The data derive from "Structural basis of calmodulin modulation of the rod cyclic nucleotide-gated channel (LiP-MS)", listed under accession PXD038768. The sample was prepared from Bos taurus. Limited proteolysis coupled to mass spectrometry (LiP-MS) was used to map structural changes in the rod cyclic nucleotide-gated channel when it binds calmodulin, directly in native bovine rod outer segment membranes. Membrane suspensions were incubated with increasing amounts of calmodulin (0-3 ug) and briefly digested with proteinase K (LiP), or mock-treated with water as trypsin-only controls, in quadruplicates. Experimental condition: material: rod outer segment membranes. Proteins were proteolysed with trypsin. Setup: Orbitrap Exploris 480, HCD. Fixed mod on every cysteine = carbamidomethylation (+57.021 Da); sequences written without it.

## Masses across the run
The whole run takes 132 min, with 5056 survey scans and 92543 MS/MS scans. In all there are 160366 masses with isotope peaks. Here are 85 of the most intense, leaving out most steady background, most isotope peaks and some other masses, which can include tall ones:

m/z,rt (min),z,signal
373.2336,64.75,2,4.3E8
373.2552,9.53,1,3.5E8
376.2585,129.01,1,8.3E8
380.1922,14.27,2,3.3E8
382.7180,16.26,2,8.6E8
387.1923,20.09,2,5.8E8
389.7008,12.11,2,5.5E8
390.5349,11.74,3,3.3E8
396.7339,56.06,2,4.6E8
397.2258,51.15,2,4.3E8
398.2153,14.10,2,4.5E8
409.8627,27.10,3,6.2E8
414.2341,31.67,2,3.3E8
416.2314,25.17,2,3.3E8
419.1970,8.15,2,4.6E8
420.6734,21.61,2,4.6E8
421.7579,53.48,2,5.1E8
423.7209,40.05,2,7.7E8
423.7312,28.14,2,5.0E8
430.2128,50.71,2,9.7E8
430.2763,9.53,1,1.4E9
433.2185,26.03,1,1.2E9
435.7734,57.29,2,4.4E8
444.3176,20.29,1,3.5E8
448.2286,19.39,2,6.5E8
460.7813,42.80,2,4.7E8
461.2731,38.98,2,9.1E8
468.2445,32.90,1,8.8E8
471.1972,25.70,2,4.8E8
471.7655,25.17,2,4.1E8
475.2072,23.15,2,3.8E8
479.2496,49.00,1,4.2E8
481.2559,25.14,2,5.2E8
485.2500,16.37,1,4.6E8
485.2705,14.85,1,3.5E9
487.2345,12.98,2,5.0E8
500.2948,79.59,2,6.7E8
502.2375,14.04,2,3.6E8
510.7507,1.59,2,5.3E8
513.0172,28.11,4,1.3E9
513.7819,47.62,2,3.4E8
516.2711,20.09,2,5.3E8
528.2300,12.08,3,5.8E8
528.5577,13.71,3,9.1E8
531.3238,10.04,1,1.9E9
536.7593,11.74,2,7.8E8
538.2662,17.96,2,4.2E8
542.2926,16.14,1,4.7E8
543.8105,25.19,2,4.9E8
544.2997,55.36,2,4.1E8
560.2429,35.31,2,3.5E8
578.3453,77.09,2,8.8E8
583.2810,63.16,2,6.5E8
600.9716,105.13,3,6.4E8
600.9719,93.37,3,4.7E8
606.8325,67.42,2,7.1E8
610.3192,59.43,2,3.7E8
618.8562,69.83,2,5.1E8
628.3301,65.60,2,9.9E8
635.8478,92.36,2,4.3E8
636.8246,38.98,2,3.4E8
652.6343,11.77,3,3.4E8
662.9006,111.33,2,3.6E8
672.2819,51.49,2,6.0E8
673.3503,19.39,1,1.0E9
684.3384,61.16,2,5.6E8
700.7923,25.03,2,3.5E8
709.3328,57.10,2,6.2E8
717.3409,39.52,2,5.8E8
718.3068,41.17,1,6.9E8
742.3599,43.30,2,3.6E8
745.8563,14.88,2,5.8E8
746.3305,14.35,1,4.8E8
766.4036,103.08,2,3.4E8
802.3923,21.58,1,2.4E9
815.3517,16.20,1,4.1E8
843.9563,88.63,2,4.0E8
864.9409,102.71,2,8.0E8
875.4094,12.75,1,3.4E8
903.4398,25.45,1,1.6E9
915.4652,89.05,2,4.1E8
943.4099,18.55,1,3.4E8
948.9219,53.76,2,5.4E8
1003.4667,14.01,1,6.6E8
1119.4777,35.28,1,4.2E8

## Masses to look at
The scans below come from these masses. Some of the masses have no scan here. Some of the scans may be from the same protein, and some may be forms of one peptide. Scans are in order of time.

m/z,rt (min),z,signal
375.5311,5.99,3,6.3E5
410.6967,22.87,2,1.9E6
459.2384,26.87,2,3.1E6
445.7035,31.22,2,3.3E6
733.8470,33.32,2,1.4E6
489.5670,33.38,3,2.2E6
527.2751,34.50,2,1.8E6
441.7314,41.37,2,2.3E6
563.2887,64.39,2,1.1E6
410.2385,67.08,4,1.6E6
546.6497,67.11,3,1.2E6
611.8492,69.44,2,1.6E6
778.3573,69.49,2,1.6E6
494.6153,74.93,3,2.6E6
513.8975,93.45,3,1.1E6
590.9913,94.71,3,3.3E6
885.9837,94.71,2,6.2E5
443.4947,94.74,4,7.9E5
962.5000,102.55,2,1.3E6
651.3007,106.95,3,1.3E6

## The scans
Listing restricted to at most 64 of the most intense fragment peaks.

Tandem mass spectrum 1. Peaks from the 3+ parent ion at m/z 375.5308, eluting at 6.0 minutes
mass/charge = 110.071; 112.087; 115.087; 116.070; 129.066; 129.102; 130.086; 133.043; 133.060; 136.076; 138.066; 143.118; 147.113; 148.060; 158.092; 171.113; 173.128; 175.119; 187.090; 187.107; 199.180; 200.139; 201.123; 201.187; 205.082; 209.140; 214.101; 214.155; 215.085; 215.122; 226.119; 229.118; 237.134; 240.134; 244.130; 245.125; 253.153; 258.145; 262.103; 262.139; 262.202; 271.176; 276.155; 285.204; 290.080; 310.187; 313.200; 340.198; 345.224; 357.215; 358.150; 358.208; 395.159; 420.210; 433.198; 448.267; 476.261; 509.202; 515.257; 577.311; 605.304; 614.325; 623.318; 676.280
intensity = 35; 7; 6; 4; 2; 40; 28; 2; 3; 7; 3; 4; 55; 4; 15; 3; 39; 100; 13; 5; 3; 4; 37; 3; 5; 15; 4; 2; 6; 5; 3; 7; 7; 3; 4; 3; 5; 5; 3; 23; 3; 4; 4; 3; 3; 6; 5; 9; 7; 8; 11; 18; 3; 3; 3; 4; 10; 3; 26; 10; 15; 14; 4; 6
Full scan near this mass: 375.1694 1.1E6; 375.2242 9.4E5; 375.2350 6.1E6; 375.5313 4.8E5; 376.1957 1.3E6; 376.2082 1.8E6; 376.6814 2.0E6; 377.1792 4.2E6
Fragment assignments: -
Possible identities: unknown

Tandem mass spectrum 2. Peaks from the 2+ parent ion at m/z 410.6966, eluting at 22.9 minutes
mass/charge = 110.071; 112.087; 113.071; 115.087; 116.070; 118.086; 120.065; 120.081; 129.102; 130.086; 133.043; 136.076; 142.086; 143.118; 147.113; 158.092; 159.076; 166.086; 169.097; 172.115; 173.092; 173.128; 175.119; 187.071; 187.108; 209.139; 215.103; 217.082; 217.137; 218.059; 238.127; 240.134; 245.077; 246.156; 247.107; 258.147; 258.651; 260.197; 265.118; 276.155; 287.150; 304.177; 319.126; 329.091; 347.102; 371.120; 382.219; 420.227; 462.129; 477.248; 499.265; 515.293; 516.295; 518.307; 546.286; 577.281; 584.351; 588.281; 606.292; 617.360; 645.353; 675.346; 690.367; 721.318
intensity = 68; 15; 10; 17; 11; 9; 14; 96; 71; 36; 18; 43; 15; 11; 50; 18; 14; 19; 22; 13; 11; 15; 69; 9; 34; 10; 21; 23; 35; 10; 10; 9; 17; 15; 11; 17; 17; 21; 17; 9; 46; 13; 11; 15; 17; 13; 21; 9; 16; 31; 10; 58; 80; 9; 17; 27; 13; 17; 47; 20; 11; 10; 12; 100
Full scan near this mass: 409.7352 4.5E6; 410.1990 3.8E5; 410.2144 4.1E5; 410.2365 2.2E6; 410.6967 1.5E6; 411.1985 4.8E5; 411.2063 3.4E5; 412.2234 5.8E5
Fragment assignments:
* 129.102 = y(1)-H2O+
* 130.086 = y(1)-NH3+
* 133.043 = imm. C(cam)
* 147.113 = y(1)+
* 187.108 = a(2)+
* 215.103 = b(2)+
* 260.197 = y(2)+
* 329.091 = EGC-H2O internal
* 347.102 = EGC internal
* 420.227 = y(3)+
* 462.129 = DEGC internal
* 477.248 = y(4)+
* 588.281 = y(5)-H2O+
* 606.292 = y(5)+
* 721.318 = y(6)+
Possible identities:
#1 VDEGCLK (99%)
Protein: Diacylglycerol kinase (DGKE, E1B7K6)

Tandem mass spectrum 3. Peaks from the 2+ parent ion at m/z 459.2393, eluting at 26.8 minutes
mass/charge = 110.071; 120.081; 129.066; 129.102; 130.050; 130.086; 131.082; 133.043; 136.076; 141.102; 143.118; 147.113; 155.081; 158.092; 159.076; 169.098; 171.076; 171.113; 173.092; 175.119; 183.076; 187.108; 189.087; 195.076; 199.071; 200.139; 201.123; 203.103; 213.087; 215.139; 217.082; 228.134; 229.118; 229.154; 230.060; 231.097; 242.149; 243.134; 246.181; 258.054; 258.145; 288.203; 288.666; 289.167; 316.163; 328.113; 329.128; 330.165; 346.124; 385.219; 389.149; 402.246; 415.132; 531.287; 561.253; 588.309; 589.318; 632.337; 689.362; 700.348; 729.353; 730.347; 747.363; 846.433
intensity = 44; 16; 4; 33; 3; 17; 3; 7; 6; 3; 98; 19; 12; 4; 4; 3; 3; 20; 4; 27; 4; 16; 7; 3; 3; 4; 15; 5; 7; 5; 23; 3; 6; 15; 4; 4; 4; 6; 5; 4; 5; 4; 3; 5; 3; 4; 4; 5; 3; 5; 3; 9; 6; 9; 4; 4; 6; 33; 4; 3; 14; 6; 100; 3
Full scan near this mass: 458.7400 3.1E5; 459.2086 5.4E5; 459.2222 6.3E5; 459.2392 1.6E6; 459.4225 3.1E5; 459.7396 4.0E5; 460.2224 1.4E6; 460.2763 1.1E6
Fragment assignments:
* 143.118 = a(2)+
* 158.092 = y(1)-NH3+
* 171.113 = b(2)+
* 175.119 = y(1)+
* 189.087 = DT-CO internal
* 199.071 = DT-H2O internal
* 200.139 = NI-CO internal
* 203.103 = TE-CO internal
* 213.087 = TE-H2O internal
* 217.082 = DT internal
* 228.134 = NI internal
* 231.097 = TE internal
* 258.145 = a(3)+
* 288.203 = y(2)+
* 328.113 = DTE-H2O internal
* 346.124 = DTE internal
* 385.219 = y(3)-NH3+
* 402.246 = y(3)+
* 531.287 = y(4)+
* 632.337 = y(5)+
* 729.353 = y(6)-H2O+
* 747.363 = y(6)+
* 846.433 = y(7)+
Possible identities:
#1 AVDTENIR (99%)
Protein: Guanine nucleotide-binding protein G(s) subunit alpha isoforms short (GNAS, P04896)

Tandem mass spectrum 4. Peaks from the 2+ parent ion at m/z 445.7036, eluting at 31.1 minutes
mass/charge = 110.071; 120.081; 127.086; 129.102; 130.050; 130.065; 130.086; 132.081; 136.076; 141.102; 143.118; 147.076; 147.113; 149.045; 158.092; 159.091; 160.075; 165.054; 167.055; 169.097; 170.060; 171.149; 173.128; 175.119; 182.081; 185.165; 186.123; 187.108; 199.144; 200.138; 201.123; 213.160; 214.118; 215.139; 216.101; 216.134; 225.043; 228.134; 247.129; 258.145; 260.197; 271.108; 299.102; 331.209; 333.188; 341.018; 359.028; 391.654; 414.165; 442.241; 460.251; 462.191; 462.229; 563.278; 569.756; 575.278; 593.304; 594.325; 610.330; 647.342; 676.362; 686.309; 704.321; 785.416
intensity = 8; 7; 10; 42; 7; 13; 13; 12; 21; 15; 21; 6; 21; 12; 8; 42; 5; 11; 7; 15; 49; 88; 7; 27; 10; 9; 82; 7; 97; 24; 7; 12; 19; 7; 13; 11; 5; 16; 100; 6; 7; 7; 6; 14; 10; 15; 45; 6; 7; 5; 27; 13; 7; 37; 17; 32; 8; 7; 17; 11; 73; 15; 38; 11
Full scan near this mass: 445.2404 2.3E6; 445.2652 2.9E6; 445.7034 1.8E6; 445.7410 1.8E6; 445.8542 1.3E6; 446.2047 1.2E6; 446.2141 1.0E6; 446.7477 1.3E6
Fragment assignments:
* 158.092 = y(1)-NH3+
* 159.091 = imm. W
* 175.119 = y(1)+
* 331.209 = y(3)+
* 442.241 = y(4)-H2O+
* 460.251 = y(4)+
* 575.278 = y(5)+
* 686.309 = y(6)-H2O+
* 704.321 = y(6)+
Possible identities:
#1 WEDEGVR (99%)
Protein: Guanine nucleotide-binding protein G(s) subunit alpha isoforms short (GNAS, P04896)

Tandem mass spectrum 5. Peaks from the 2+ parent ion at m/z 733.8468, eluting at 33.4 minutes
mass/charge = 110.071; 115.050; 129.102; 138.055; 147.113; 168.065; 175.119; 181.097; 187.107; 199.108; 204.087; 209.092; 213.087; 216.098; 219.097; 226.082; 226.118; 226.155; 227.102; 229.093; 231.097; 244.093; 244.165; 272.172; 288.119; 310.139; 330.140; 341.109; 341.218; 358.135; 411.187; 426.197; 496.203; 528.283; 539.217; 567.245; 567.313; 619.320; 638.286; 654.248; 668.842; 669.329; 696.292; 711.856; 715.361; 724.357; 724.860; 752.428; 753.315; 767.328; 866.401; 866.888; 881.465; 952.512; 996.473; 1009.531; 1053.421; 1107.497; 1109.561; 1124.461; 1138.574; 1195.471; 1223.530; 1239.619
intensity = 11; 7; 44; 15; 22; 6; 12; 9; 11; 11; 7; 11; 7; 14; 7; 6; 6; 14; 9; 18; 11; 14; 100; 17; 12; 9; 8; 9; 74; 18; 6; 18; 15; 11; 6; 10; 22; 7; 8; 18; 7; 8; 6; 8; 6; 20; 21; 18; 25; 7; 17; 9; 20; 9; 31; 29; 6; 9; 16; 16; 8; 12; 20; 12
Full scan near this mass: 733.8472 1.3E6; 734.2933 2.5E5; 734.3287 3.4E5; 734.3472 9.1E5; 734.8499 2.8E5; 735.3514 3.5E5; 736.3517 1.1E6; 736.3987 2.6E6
Fragment assignments:
* 110.071 = imm. H
* 115.050 = b(2)+
* 129.102 = y(1)-H2O+
* 147.113 = y(1)+
* 226.155 = y(2)-H2O+
* 229.093 = b(3)+
* 244.165 = y(2)+
* 330.140 = a(4)+
* 341.109 = b(4)-NH3+
* 358.135 = b(4)+
* 996.473 = y(9)+
* 1053.421 = b(10)+
* 1109.561 = y(10)+
* 1124.461 = b(11)+
* 1223.530 = b(12)+
Possible identities:
#1 GGNELDTDNHAVPK (99%)
Protein: Protein GOLM2 (GOLM2, A2VE10)

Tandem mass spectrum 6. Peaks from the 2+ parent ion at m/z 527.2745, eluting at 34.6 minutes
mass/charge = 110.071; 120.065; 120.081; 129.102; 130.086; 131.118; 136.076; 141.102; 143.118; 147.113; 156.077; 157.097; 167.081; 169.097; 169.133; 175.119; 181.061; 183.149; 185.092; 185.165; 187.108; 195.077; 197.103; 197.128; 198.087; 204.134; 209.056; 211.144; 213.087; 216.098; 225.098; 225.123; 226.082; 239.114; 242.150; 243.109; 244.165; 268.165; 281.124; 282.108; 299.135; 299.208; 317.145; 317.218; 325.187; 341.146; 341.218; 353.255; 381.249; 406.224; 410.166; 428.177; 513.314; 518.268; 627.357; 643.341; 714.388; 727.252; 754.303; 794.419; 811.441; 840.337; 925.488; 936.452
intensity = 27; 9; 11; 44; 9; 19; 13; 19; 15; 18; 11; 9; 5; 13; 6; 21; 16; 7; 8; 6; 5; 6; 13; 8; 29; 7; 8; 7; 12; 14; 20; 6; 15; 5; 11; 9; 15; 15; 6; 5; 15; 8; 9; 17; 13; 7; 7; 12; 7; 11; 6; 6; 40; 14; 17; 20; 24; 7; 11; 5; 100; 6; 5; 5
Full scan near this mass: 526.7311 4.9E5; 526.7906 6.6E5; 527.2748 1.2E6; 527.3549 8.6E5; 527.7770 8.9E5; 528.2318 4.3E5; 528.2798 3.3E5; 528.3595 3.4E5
Fragment assignments:
* 175.119 = y(1)+
* 225.098 = b(2)-H2O+
* 226.082 = b(2)-NH3+
* 243.109 = b(2)+
* 281.124 = NPS-H2O internal
* 299.135 = NPS internal
* 325.187 = NPL internal
* 406.224 = y(7)++
* 410.166 = b(4)-NH3+
* 513.314 = y(4)+
* 518.268 = p-H2O++
* 627.357 = y(5)+
* 714.388 = y(6)+
* 794.419 = y(7)-NH3+
* 811.441 = y(7)+
* 925.488 = y(8)+
Possible identities:
#1 QNPSNPLQR (99%)
Protein: Protein GOLM2 (GOLM2, A2VE10)

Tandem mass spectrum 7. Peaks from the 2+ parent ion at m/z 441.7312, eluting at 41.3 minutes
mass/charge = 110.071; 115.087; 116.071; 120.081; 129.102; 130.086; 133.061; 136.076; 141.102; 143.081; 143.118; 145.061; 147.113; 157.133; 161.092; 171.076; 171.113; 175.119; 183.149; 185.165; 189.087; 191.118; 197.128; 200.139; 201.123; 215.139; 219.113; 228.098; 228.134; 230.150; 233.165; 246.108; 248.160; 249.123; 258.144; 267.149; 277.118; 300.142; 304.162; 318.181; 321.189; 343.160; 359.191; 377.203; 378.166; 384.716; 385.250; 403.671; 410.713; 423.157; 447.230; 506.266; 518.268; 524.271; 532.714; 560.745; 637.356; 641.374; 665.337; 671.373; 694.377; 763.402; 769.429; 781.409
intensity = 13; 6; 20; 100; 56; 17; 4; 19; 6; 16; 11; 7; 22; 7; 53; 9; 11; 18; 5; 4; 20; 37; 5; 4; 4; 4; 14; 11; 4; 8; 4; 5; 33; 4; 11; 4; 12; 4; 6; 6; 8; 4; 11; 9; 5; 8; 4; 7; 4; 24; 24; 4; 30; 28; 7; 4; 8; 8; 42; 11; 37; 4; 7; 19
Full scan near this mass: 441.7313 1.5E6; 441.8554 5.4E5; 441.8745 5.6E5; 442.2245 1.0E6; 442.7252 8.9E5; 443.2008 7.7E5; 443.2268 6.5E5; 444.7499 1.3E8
Fragment assignments:
* 120.081 = imm. F
* 129.102 = y(1)-H2O+
* 130.086 = y(1)-NH3+
* 143.118 = GI-CO internal
* 145.061 = SG internal
* 147.113 = y(1)+
* 161.092 = a(2)+
* 171.076 = b(2)-H2O+
* 171.113 = GI internal
* 189.087 = b(2)+
* 228.098 = b(3)-H2O+
* 230.150 = y(2)-H2O+
* 246.108 = b(3)+
* 248.160 = y(2)+
* 249.123 = FE-CO internal
* 258.144 = SGI internal
* 277.118 = FE internal
* 318.181 = GIF internal
* 359.191 = b(4)+
* 377.203 = y(3)+
* 378.166 = FET internal
* 506.266 = b(5)+
* 524.271 = y(4)+
* 637.356 = y(5)+
* 694.377 = y(6)+
* 763.402 = y(7)-H2O+
* 781.409 = y(7)+
Possible identities:
#1 TSGIFETK (99%)
Protein: Guanine nucleotide-binding protein G(s) subunit alpha isoforms short (GNAS, P04896)

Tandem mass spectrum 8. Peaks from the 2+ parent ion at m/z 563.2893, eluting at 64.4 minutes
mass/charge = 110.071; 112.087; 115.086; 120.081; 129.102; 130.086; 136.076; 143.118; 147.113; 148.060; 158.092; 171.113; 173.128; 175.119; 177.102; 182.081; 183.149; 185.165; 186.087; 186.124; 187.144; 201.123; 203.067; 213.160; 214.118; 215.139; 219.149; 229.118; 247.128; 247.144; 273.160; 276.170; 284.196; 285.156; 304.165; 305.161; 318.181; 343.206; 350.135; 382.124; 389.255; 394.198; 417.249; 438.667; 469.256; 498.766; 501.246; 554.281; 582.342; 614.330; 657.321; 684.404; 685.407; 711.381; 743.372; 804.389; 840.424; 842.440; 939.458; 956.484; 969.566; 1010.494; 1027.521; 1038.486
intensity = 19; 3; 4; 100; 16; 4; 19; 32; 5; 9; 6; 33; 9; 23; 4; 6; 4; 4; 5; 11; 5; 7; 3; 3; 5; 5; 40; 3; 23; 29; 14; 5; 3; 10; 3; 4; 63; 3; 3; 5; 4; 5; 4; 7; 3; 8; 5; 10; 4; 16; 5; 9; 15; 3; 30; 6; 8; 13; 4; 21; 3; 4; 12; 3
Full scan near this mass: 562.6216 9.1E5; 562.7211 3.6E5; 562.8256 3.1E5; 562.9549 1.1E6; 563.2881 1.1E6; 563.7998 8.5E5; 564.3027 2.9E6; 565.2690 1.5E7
Fragment assignments:
* 112.087 = imm. R-NH3
* 120.081 = imm. F
* 158.092 = y(1)-NH3+
* 175.119 = y(1)+
* 305.161 = y(2)-NH3+
* 469.256 = y(3)+
* 498.766 = y(7)++
* 554.281 = p-H2O++
* 582.342 = y(4)+
* 657.321 = b(5)+
* 711.381 = y(5)+
* 804.389 = b(6)+
* 840.424 = y(6)+
Possible identities:
#1 EREELFFR (99%)
Protein: Phospholipid-transporting ATPase (ATP11A, A0A3Q1M9T8)

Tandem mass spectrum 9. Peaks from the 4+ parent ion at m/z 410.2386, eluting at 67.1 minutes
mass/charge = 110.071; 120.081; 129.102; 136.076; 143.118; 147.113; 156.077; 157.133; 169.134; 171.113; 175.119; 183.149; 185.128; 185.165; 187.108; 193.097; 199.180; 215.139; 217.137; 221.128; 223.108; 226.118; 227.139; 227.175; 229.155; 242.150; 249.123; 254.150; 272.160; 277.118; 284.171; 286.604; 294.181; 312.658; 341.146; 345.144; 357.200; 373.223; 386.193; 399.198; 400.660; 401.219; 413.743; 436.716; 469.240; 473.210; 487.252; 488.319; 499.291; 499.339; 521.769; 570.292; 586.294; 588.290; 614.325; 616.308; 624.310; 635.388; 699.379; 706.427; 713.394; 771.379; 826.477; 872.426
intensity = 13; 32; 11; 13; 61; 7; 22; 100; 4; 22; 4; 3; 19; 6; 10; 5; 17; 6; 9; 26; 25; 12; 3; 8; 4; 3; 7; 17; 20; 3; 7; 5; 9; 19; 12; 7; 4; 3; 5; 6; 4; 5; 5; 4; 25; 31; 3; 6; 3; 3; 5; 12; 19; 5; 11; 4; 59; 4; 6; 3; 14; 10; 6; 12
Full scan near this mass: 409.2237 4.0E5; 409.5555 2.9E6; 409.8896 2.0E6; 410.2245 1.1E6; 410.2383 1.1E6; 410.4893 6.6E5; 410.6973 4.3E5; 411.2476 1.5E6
Fragment assignments:
* 110.071 = imm. H
* 129.102 = y(1)-H2O+
* 147.113 = y(1)+
* 357.200 = y(6)++
* 413.743 = y(7)++
* 473.210 = b(4)+
* 586.294 = b(5)+
* 614.325 = y(5)+
* 699.379 = b(6)+
* 713.394 = y(6)+
* 826.477 = y(7)+
Possible identities:
#1 RNSDLLLLVDSHKK (90%)
Protein: Protein GOLM2 (GOLM2, A2VE10)
Probably co-isolated: AIGITFPQDKH, 3+, precursor 409.56. Ions: y(1)+ 156.077, b(2)+ 185.128, b(3)+ 242.150, y(2)+ 284.171, y(3)+ 399.198, y(5)+ 624.310, y(6)+ 771.379, y(7)+ 872.426

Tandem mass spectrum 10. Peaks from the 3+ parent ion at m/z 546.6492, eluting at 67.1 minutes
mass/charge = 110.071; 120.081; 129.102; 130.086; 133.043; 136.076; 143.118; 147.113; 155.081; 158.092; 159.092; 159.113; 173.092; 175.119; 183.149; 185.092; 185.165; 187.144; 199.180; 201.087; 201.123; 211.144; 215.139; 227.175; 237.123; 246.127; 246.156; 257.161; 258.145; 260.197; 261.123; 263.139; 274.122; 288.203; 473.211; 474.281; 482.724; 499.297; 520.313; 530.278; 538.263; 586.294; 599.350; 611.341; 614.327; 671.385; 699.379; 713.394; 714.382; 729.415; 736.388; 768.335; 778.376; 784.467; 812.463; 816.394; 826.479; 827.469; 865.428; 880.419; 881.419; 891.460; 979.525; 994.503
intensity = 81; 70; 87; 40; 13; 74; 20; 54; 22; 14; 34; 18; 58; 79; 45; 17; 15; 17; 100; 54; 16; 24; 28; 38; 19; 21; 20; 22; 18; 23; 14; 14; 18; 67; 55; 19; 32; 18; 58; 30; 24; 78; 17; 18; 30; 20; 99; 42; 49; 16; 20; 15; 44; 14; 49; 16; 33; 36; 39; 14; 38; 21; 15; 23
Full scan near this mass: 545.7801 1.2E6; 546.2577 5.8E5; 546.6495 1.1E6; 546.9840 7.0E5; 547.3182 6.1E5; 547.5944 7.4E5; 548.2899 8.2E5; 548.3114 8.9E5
Same neutral mass as scan 9, in a different charge state and at about the same time. Recurring here: scan 9's b(4)+, b(5)+, b(6)+, y(1)+, y(5)+, y(6)+ and y(7)+.
Fragment assignments:
* 110.071 = imm. H
* 129.102 = y(1)-H2O+
* 130.086 = y(1)-NH3+
* 147.113 = y(1)+
* 473.211 = b(4)+
* 499.297 = y(4)+
* 586.294 = b(5)+
* 614.327 = y(5)+
* 671.385 = a(6)+
* 699.379 = b(6)+
* 713.394 = y(6)+
* 784.467 = a(7)+
* 812.463 = b(7)+
* 826.479 = y(7)+
Possible identities:
#1 RNSDLLLLVDSHKK (99%)
Protein: Protein GOLM2 (GOLM2, A2VE10)

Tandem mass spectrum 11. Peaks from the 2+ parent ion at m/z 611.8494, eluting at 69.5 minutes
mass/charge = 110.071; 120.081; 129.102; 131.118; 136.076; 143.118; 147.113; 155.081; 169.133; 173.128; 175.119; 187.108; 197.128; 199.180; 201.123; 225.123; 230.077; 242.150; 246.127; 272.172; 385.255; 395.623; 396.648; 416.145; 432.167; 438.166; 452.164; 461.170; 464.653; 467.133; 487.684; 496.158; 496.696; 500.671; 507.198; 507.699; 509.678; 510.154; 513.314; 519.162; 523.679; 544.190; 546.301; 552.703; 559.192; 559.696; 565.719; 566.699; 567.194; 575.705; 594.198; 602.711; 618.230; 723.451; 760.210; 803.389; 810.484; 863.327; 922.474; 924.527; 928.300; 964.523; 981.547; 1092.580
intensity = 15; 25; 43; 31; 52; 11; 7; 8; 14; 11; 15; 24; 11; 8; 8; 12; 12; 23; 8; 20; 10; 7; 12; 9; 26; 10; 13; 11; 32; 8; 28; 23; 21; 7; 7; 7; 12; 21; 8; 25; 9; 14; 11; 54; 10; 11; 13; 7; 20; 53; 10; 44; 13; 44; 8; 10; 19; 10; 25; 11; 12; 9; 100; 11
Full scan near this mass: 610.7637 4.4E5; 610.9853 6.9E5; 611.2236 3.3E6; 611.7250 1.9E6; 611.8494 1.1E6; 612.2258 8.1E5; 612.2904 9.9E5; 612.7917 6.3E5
Fragment assignments:
* 175.119 = y(1)+
* 225.123 = b(2)-NH3+
* 242.150 = b(2)+
* 272.172 = y(2)+
* 385.255 = y(3)+
* 513.314 = y(4)+
* 546.301 = y(10)-H2O++
* 723.451 = y(6)+
* 810.484 = y(7)+
* 924.527 = y(8)+
* 964.523 = y(9)-NH3+
* 981.547 = y(9)+
* 1092.580 = y(10)-NH3+
Possible identities:
#1 LQGNSPLQLPR (99%)
Protein: Seizure protein 6 homolog (SEZ6, A0JNA2)

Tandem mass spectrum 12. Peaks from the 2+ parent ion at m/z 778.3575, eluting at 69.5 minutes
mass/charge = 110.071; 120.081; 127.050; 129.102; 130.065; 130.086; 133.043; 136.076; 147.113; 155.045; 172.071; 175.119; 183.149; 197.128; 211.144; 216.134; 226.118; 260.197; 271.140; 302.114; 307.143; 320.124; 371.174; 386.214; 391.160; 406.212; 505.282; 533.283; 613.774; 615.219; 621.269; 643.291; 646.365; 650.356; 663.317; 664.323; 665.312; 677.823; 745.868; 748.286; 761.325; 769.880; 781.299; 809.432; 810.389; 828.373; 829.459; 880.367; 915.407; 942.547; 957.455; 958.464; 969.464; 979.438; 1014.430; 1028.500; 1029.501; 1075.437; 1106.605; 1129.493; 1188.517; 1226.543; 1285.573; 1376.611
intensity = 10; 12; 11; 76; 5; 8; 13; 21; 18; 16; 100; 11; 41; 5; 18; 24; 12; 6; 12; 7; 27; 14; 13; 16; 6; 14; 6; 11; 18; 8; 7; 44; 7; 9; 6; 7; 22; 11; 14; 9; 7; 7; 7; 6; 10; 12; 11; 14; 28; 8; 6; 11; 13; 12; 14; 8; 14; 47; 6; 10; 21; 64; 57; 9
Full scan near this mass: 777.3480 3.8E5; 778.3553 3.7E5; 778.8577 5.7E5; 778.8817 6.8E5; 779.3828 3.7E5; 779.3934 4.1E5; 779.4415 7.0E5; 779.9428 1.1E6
Fragment assignments:
* 129.102 = y(1)-H2O+
* 130.086 = y(1)-NH3+
* 133.043 = imm. C(cam)
* 136.076 = imm. Y
* 147.113 = y(1)+
* 155.045 = b(2)-NH3+
* 172.071 = b(2)+
* 183.149 = PL-CO internal
* 197.128 = VP internal
* 211.144 = PL internal
* 271.140 = b(3)+
* 307.143 = y(2)+
* 371.174 = PLC internal
* 406.212 = y(3)+
* 505.282 = y(4)+
* 621.269 = PLCSY internal
* 643.291 = y(10)++
* 665.312 = y(5)+
* 781.299 = PLCSYC internal
* 828.373 = y(6)+
* 915.407 = y(7)+
* 1075.437 = y(8)+
* 1188.517 = y(9)+
* 1285.573 = y(10)+
Possible identities:
#1 GNVPLCSYCVVCK (99%)
Protein: Diacylglycerol kinase (DGKE, E1B7K6)

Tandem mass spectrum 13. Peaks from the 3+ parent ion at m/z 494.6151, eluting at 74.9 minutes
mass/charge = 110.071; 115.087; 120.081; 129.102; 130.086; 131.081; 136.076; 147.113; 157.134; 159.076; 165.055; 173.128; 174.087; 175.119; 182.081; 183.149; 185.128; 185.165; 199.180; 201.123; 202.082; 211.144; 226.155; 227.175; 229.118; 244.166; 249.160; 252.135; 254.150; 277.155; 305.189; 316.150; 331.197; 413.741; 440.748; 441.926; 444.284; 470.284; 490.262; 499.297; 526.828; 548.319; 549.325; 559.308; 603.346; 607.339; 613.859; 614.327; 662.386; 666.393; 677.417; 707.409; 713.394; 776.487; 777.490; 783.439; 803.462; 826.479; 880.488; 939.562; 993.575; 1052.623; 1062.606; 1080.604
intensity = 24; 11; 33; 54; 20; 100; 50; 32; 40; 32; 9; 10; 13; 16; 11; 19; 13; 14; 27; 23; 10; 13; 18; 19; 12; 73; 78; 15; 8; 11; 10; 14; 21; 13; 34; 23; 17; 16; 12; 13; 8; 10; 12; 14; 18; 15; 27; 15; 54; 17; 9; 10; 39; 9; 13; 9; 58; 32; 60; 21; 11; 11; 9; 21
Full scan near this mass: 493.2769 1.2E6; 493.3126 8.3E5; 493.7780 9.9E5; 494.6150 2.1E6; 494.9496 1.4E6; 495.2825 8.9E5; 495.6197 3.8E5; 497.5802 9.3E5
Compared with scan 9, the neutral mass is about 156.10 Da lighter. Shared peaks include that scan's y(1)+, y(5)+, y(6)+, y(7)+ and y(7)++.
Fragment assignments:
* 110.071 = imm. H
* 129.102 = y(1)-H2O+
* 130.086 = y(1)-NH3+
* 147.113 = y(1)+
* 174.087 = a(2)+
* 202.082 = b(2)+
* 413.741 = y(7)++
* 470.284 = y(8)++
* 499.297 = y(4)+
* 526.828 = y(9)++
* 614.327 = y(5)+
* 713.394 = y(6)+
* 826.479 = y(7)+
* 939.562 = y(8)+
Possible identities:
#1 NSDLLLLVDSHKK (99%)
Protein: Protein GOLM2 (GOLM2, A2VE10)

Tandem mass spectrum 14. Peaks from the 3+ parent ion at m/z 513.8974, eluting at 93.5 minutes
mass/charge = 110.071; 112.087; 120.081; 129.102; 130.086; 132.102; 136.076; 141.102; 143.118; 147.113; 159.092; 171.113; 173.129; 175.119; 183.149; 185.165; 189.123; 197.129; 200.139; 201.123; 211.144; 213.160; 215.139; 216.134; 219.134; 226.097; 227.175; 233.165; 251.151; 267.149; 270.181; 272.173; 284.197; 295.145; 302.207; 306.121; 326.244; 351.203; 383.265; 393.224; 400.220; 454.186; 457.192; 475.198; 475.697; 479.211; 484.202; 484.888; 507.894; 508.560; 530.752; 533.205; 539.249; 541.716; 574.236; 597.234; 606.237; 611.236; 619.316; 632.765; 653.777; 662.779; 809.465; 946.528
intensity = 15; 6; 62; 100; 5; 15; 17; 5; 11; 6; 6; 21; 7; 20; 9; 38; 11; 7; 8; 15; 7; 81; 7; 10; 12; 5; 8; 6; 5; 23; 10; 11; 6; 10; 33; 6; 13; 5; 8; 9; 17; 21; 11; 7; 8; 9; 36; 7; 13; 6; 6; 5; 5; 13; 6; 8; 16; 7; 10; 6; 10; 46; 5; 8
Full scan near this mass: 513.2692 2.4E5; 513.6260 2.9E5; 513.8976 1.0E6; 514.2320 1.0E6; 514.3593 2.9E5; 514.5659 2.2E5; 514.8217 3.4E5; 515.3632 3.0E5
Fragment assignments:
* 112.087 = imm. R-NH3
* 120.081 = imm. F
* 136.076 = imm. Y
* 175.119 = y(1)+
* 216.134 = b(2)+
* 306.121 = b(5)++
* 393.224 = y(3)+
* 484.888 = y(11)+++
* 507.894 = p-H2O+++
* 533.205 = y(8)-NH3++
* 541.716 = y(8)++
* 574.236 = b(9)++
* 597.234 = y(9)-H2O++
* 606.237 = y(9)++
* 611.236 = b(5)+
* 619.316 = y(5)+
* 653.777 = y(10)-H2O++
* 662.779 = y(10)++
Possible identities:
#1 SKIEDYFPEFAR, carrying a calcium ion in place of two protons (+37.947 Da) at an undetermined site (90%)
Protein: Guanine nucleotide-binding protein G(s) subunit alpha isoforms short (GNAS, P04896)

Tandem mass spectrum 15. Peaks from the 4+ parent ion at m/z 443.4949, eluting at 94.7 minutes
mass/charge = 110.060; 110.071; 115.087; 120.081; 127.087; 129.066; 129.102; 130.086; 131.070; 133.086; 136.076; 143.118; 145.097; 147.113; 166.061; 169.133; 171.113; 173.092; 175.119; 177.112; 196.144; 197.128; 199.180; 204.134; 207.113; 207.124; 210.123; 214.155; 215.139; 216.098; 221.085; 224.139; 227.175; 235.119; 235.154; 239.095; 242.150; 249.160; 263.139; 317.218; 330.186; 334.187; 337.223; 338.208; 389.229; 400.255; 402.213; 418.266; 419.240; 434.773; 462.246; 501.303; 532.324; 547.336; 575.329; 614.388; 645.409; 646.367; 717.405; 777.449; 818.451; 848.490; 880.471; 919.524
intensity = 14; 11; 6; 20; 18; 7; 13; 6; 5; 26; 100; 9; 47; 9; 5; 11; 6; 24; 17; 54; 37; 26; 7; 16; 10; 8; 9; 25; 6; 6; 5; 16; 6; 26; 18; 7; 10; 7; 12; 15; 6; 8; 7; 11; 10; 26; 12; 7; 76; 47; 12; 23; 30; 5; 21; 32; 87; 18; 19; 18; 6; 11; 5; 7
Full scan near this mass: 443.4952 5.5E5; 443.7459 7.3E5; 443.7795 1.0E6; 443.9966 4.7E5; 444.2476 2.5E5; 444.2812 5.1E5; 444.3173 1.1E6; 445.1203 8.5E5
Fragment assignments:
* 129.102 = y(1)-H2O+
* 130.086 = y(1)-NH3+
* 147.113 = y(1)+
* 204.134 = y(2)+
* 215.139 = a(2)+
* 242.150 = y(5)-H2O++
* 317.218 = y(3)+
* 501.303 = y(5)+
* 614.388 = y(6)+
Possible identities:
#1 ELELQEAELTLPSLGK isolated at M+1 (85%)

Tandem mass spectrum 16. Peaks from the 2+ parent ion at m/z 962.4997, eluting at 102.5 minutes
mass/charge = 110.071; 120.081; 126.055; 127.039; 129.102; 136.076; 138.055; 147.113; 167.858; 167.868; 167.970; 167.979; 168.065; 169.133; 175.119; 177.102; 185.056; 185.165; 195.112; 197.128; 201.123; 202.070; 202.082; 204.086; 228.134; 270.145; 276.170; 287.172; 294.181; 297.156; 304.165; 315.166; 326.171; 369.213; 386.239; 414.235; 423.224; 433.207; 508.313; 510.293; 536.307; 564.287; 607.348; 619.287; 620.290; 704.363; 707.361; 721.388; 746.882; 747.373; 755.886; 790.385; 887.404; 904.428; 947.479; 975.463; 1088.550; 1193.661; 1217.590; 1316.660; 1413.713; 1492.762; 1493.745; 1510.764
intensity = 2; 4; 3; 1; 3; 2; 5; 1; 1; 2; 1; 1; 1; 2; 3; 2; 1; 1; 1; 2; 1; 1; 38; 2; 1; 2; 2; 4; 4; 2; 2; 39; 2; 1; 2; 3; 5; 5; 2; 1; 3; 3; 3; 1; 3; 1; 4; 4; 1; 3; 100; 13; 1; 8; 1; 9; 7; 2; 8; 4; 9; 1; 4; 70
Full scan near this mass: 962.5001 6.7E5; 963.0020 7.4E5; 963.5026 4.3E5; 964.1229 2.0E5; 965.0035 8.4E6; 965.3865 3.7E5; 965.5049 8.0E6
Fragment assignments:
* 120.081 = imm. F
* 169.133 = VP-CO internal
* 175.119 = y(1)+
* 185.056 = b(2)-NH3+
* 195.112 = PP internal
* 197.128 = VP internal
* 202.082 = b(2)+
* 228.134 = NL internal
* 287.172 = a(3)+
* 294.181 = VPP internal
* 297.156 = b(3)-H2O+
* 315.166 = b(3)+
* 326.171 = PVE internal
* 386.239 = a(4)+
* 414.235 = b(4)+
* 423.224 = PPVE internal
* 510.293 = PVELA internal
* 536.307 = PPVEL internal
* 564.287 = y(4)+
* 607.348 = PPVELA internal
* 707.361 = y(12)++
* 746.882 = y(13)-H2O++
* 747.373 = y(13)-NH3++
* 755.886 = y(13)++
* 790.385 = y(6)+
* 887.404 = y(7)-NH3+
* 904.428 = y(7)+
* 975.463 = y(8)+
* 1088.550 = y(9)+
* 1217.590 = y(10)+
* 1316.660 = y(11)+
* 1413.713 = y(12)+
* 1492.762 = y(13)-H2O+
* 1493.745 = y(13)-NH3+
* 1510.764 = y(13)+
Possible identities:
#1 SNLVPPVELANPENQFR (99%)
Protein: Guanine nucleotide-binding protein G(s) subunit alpha isoforms short (GNAS, P04896)

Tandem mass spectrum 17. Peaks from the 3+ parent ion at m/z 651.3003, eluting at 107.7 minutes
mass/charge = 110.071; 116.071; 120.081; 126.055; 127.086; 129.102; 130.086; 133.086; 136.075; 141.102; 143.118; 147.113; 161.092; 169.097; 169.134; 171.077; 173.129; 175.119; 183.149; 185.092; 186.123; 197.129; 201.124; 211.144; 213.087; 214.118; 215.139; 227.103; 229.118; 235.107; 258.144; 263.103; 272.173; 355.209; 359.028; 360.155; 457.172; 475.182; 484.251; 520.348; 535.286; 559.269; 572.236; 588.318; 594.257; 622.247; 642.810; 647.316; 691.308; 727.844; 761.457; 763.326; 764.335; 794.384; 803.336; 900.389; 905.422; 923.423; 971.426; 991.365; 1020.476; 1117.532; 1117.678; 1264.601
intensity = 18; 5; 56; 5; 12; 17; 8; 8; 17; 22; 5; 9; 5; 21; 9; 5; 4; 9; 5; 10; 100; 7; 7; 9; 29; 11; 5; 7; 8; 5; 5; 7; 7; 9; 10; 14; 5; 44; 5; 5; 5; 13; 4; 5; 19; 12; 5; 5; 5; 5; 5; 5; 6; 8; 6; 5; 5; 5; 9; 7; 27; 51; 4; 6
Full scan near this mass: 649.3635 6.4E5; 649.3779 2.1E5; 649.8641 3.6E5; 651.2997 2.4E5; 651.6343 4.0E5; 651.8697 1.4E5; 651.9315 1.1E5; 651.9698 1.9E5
Fragment assignments:
* 110.071 = imm. H
* 120.081 = imm. F
* 129.102 = y(1)-H2O+
* 130.086 = y(1)-NH3+
* 136.075 = imm. Y
* 147.113 = y(1)+
* 169.134 = VP-CO internal
* 185.092 = PD-CO internal
* 186.123 = a(2)+
* 197.129 = VP internal
* 201.124 = y(2)-NH3+
* 213.087 = PD internal
* 214.118 = b(2)+
* 227.103 = PE internal
* 235.107 = DF-CO internal
* 263.103 = DF internal
* 355.209 = y(3)+
* 360.155 = PDF internal
* 475.182 = PDFD internal
* 484.251 = y(4)+
* 559.269 = y(9)++
* 622.247 = PDFDF internal
* 647.316 = y(5)+
* 763.326 = PPEFYE internal
* 794.384 = y(6)+
* 803.336 = PEFYEH internal
* 905.422 = y(7)-H2O+
* 923.423 = y(7)+
* 1020.476 = y(8)+
* 1117.532 = y(9)+
* 1264.601 = y(10)+
Possible identities:
#1 NVPDFDFPPEFYEHAK (99%)
Protein: Guanine nucleotide-binding protein G(s) subunit alpha isoforms short (GNAS, P04896)

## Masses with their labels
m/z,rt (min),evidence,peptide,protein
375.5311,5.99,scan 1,not assigned,-
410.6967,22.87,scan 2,VDEGCLK,DGKE
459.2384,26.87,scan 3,AVDTENIR,GNAS
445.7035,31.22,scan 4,WEDEGVR,GNAS
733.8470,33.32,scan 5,GGNELDTDNHAVPK,GOLM2
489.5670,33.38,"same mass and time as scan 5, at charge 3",GGNELDTDNHAVPK,GOLM2
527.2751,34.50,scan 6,QNPSNPLQR,GOLM2
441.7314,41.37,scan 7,TSGIFETK,GNAS
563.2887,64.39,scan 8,EREELFFR,ATP11A
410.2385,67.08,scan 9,RNSDLLLLVDSHKK,GOLM2
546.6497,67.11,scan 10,RNSDLLLLVDSHKK,GOLM2
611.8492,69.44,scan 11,LQGNSPLQLPR,SEZ6
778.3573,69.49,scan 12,GNVPLCSYCVVCK,DGKE
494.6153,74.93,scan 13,NSDLLLLVDSHKK,GOLM2
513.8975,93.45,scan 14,SKIEDYFPEFAR with a calcium ion in place of two protons (+37.947 Da) (unlocalised),GNAS
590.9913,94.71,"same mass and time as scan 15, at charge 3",ELELQEAELTLPSLGK isolated at M+1,-
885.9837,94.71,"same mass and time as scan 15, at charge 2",ELELQEAELTLPSLGK isolated at M+1,-
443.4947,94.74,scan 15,ELELQEAELTLPSLGK isolated at M+1,-
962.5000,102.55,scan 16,SNLVPPVELANPENQFR,GNAS
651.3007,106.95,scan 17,NVPDFDFPPEFYEHAK,GNAS

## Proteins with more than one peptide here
- Scans 2 and 12: 2 peptides of Diacylglycerol kinase (DGKE, E1B7K6). These scans cover residues 91-97 and 127-139 of its 564 residues.
- Scans 3, 4, 7, 14, 16 and 17: 6 peptides of Guanine nucleotide-binding protein G(s) subunit alpha isoforms short (GNAS, P04896). These scans cover residues 111-127, 136-151, 154-160, 204-211, 306-317 and 366-373 of its 394 residues.
- Scans 5, 6, 9, 10 and 13: 4 peptides of Protein GOLM2 (GOLM2, A2VE10). These scans cover residues 66-79, 202-215 and 315-323 of its 380 residues.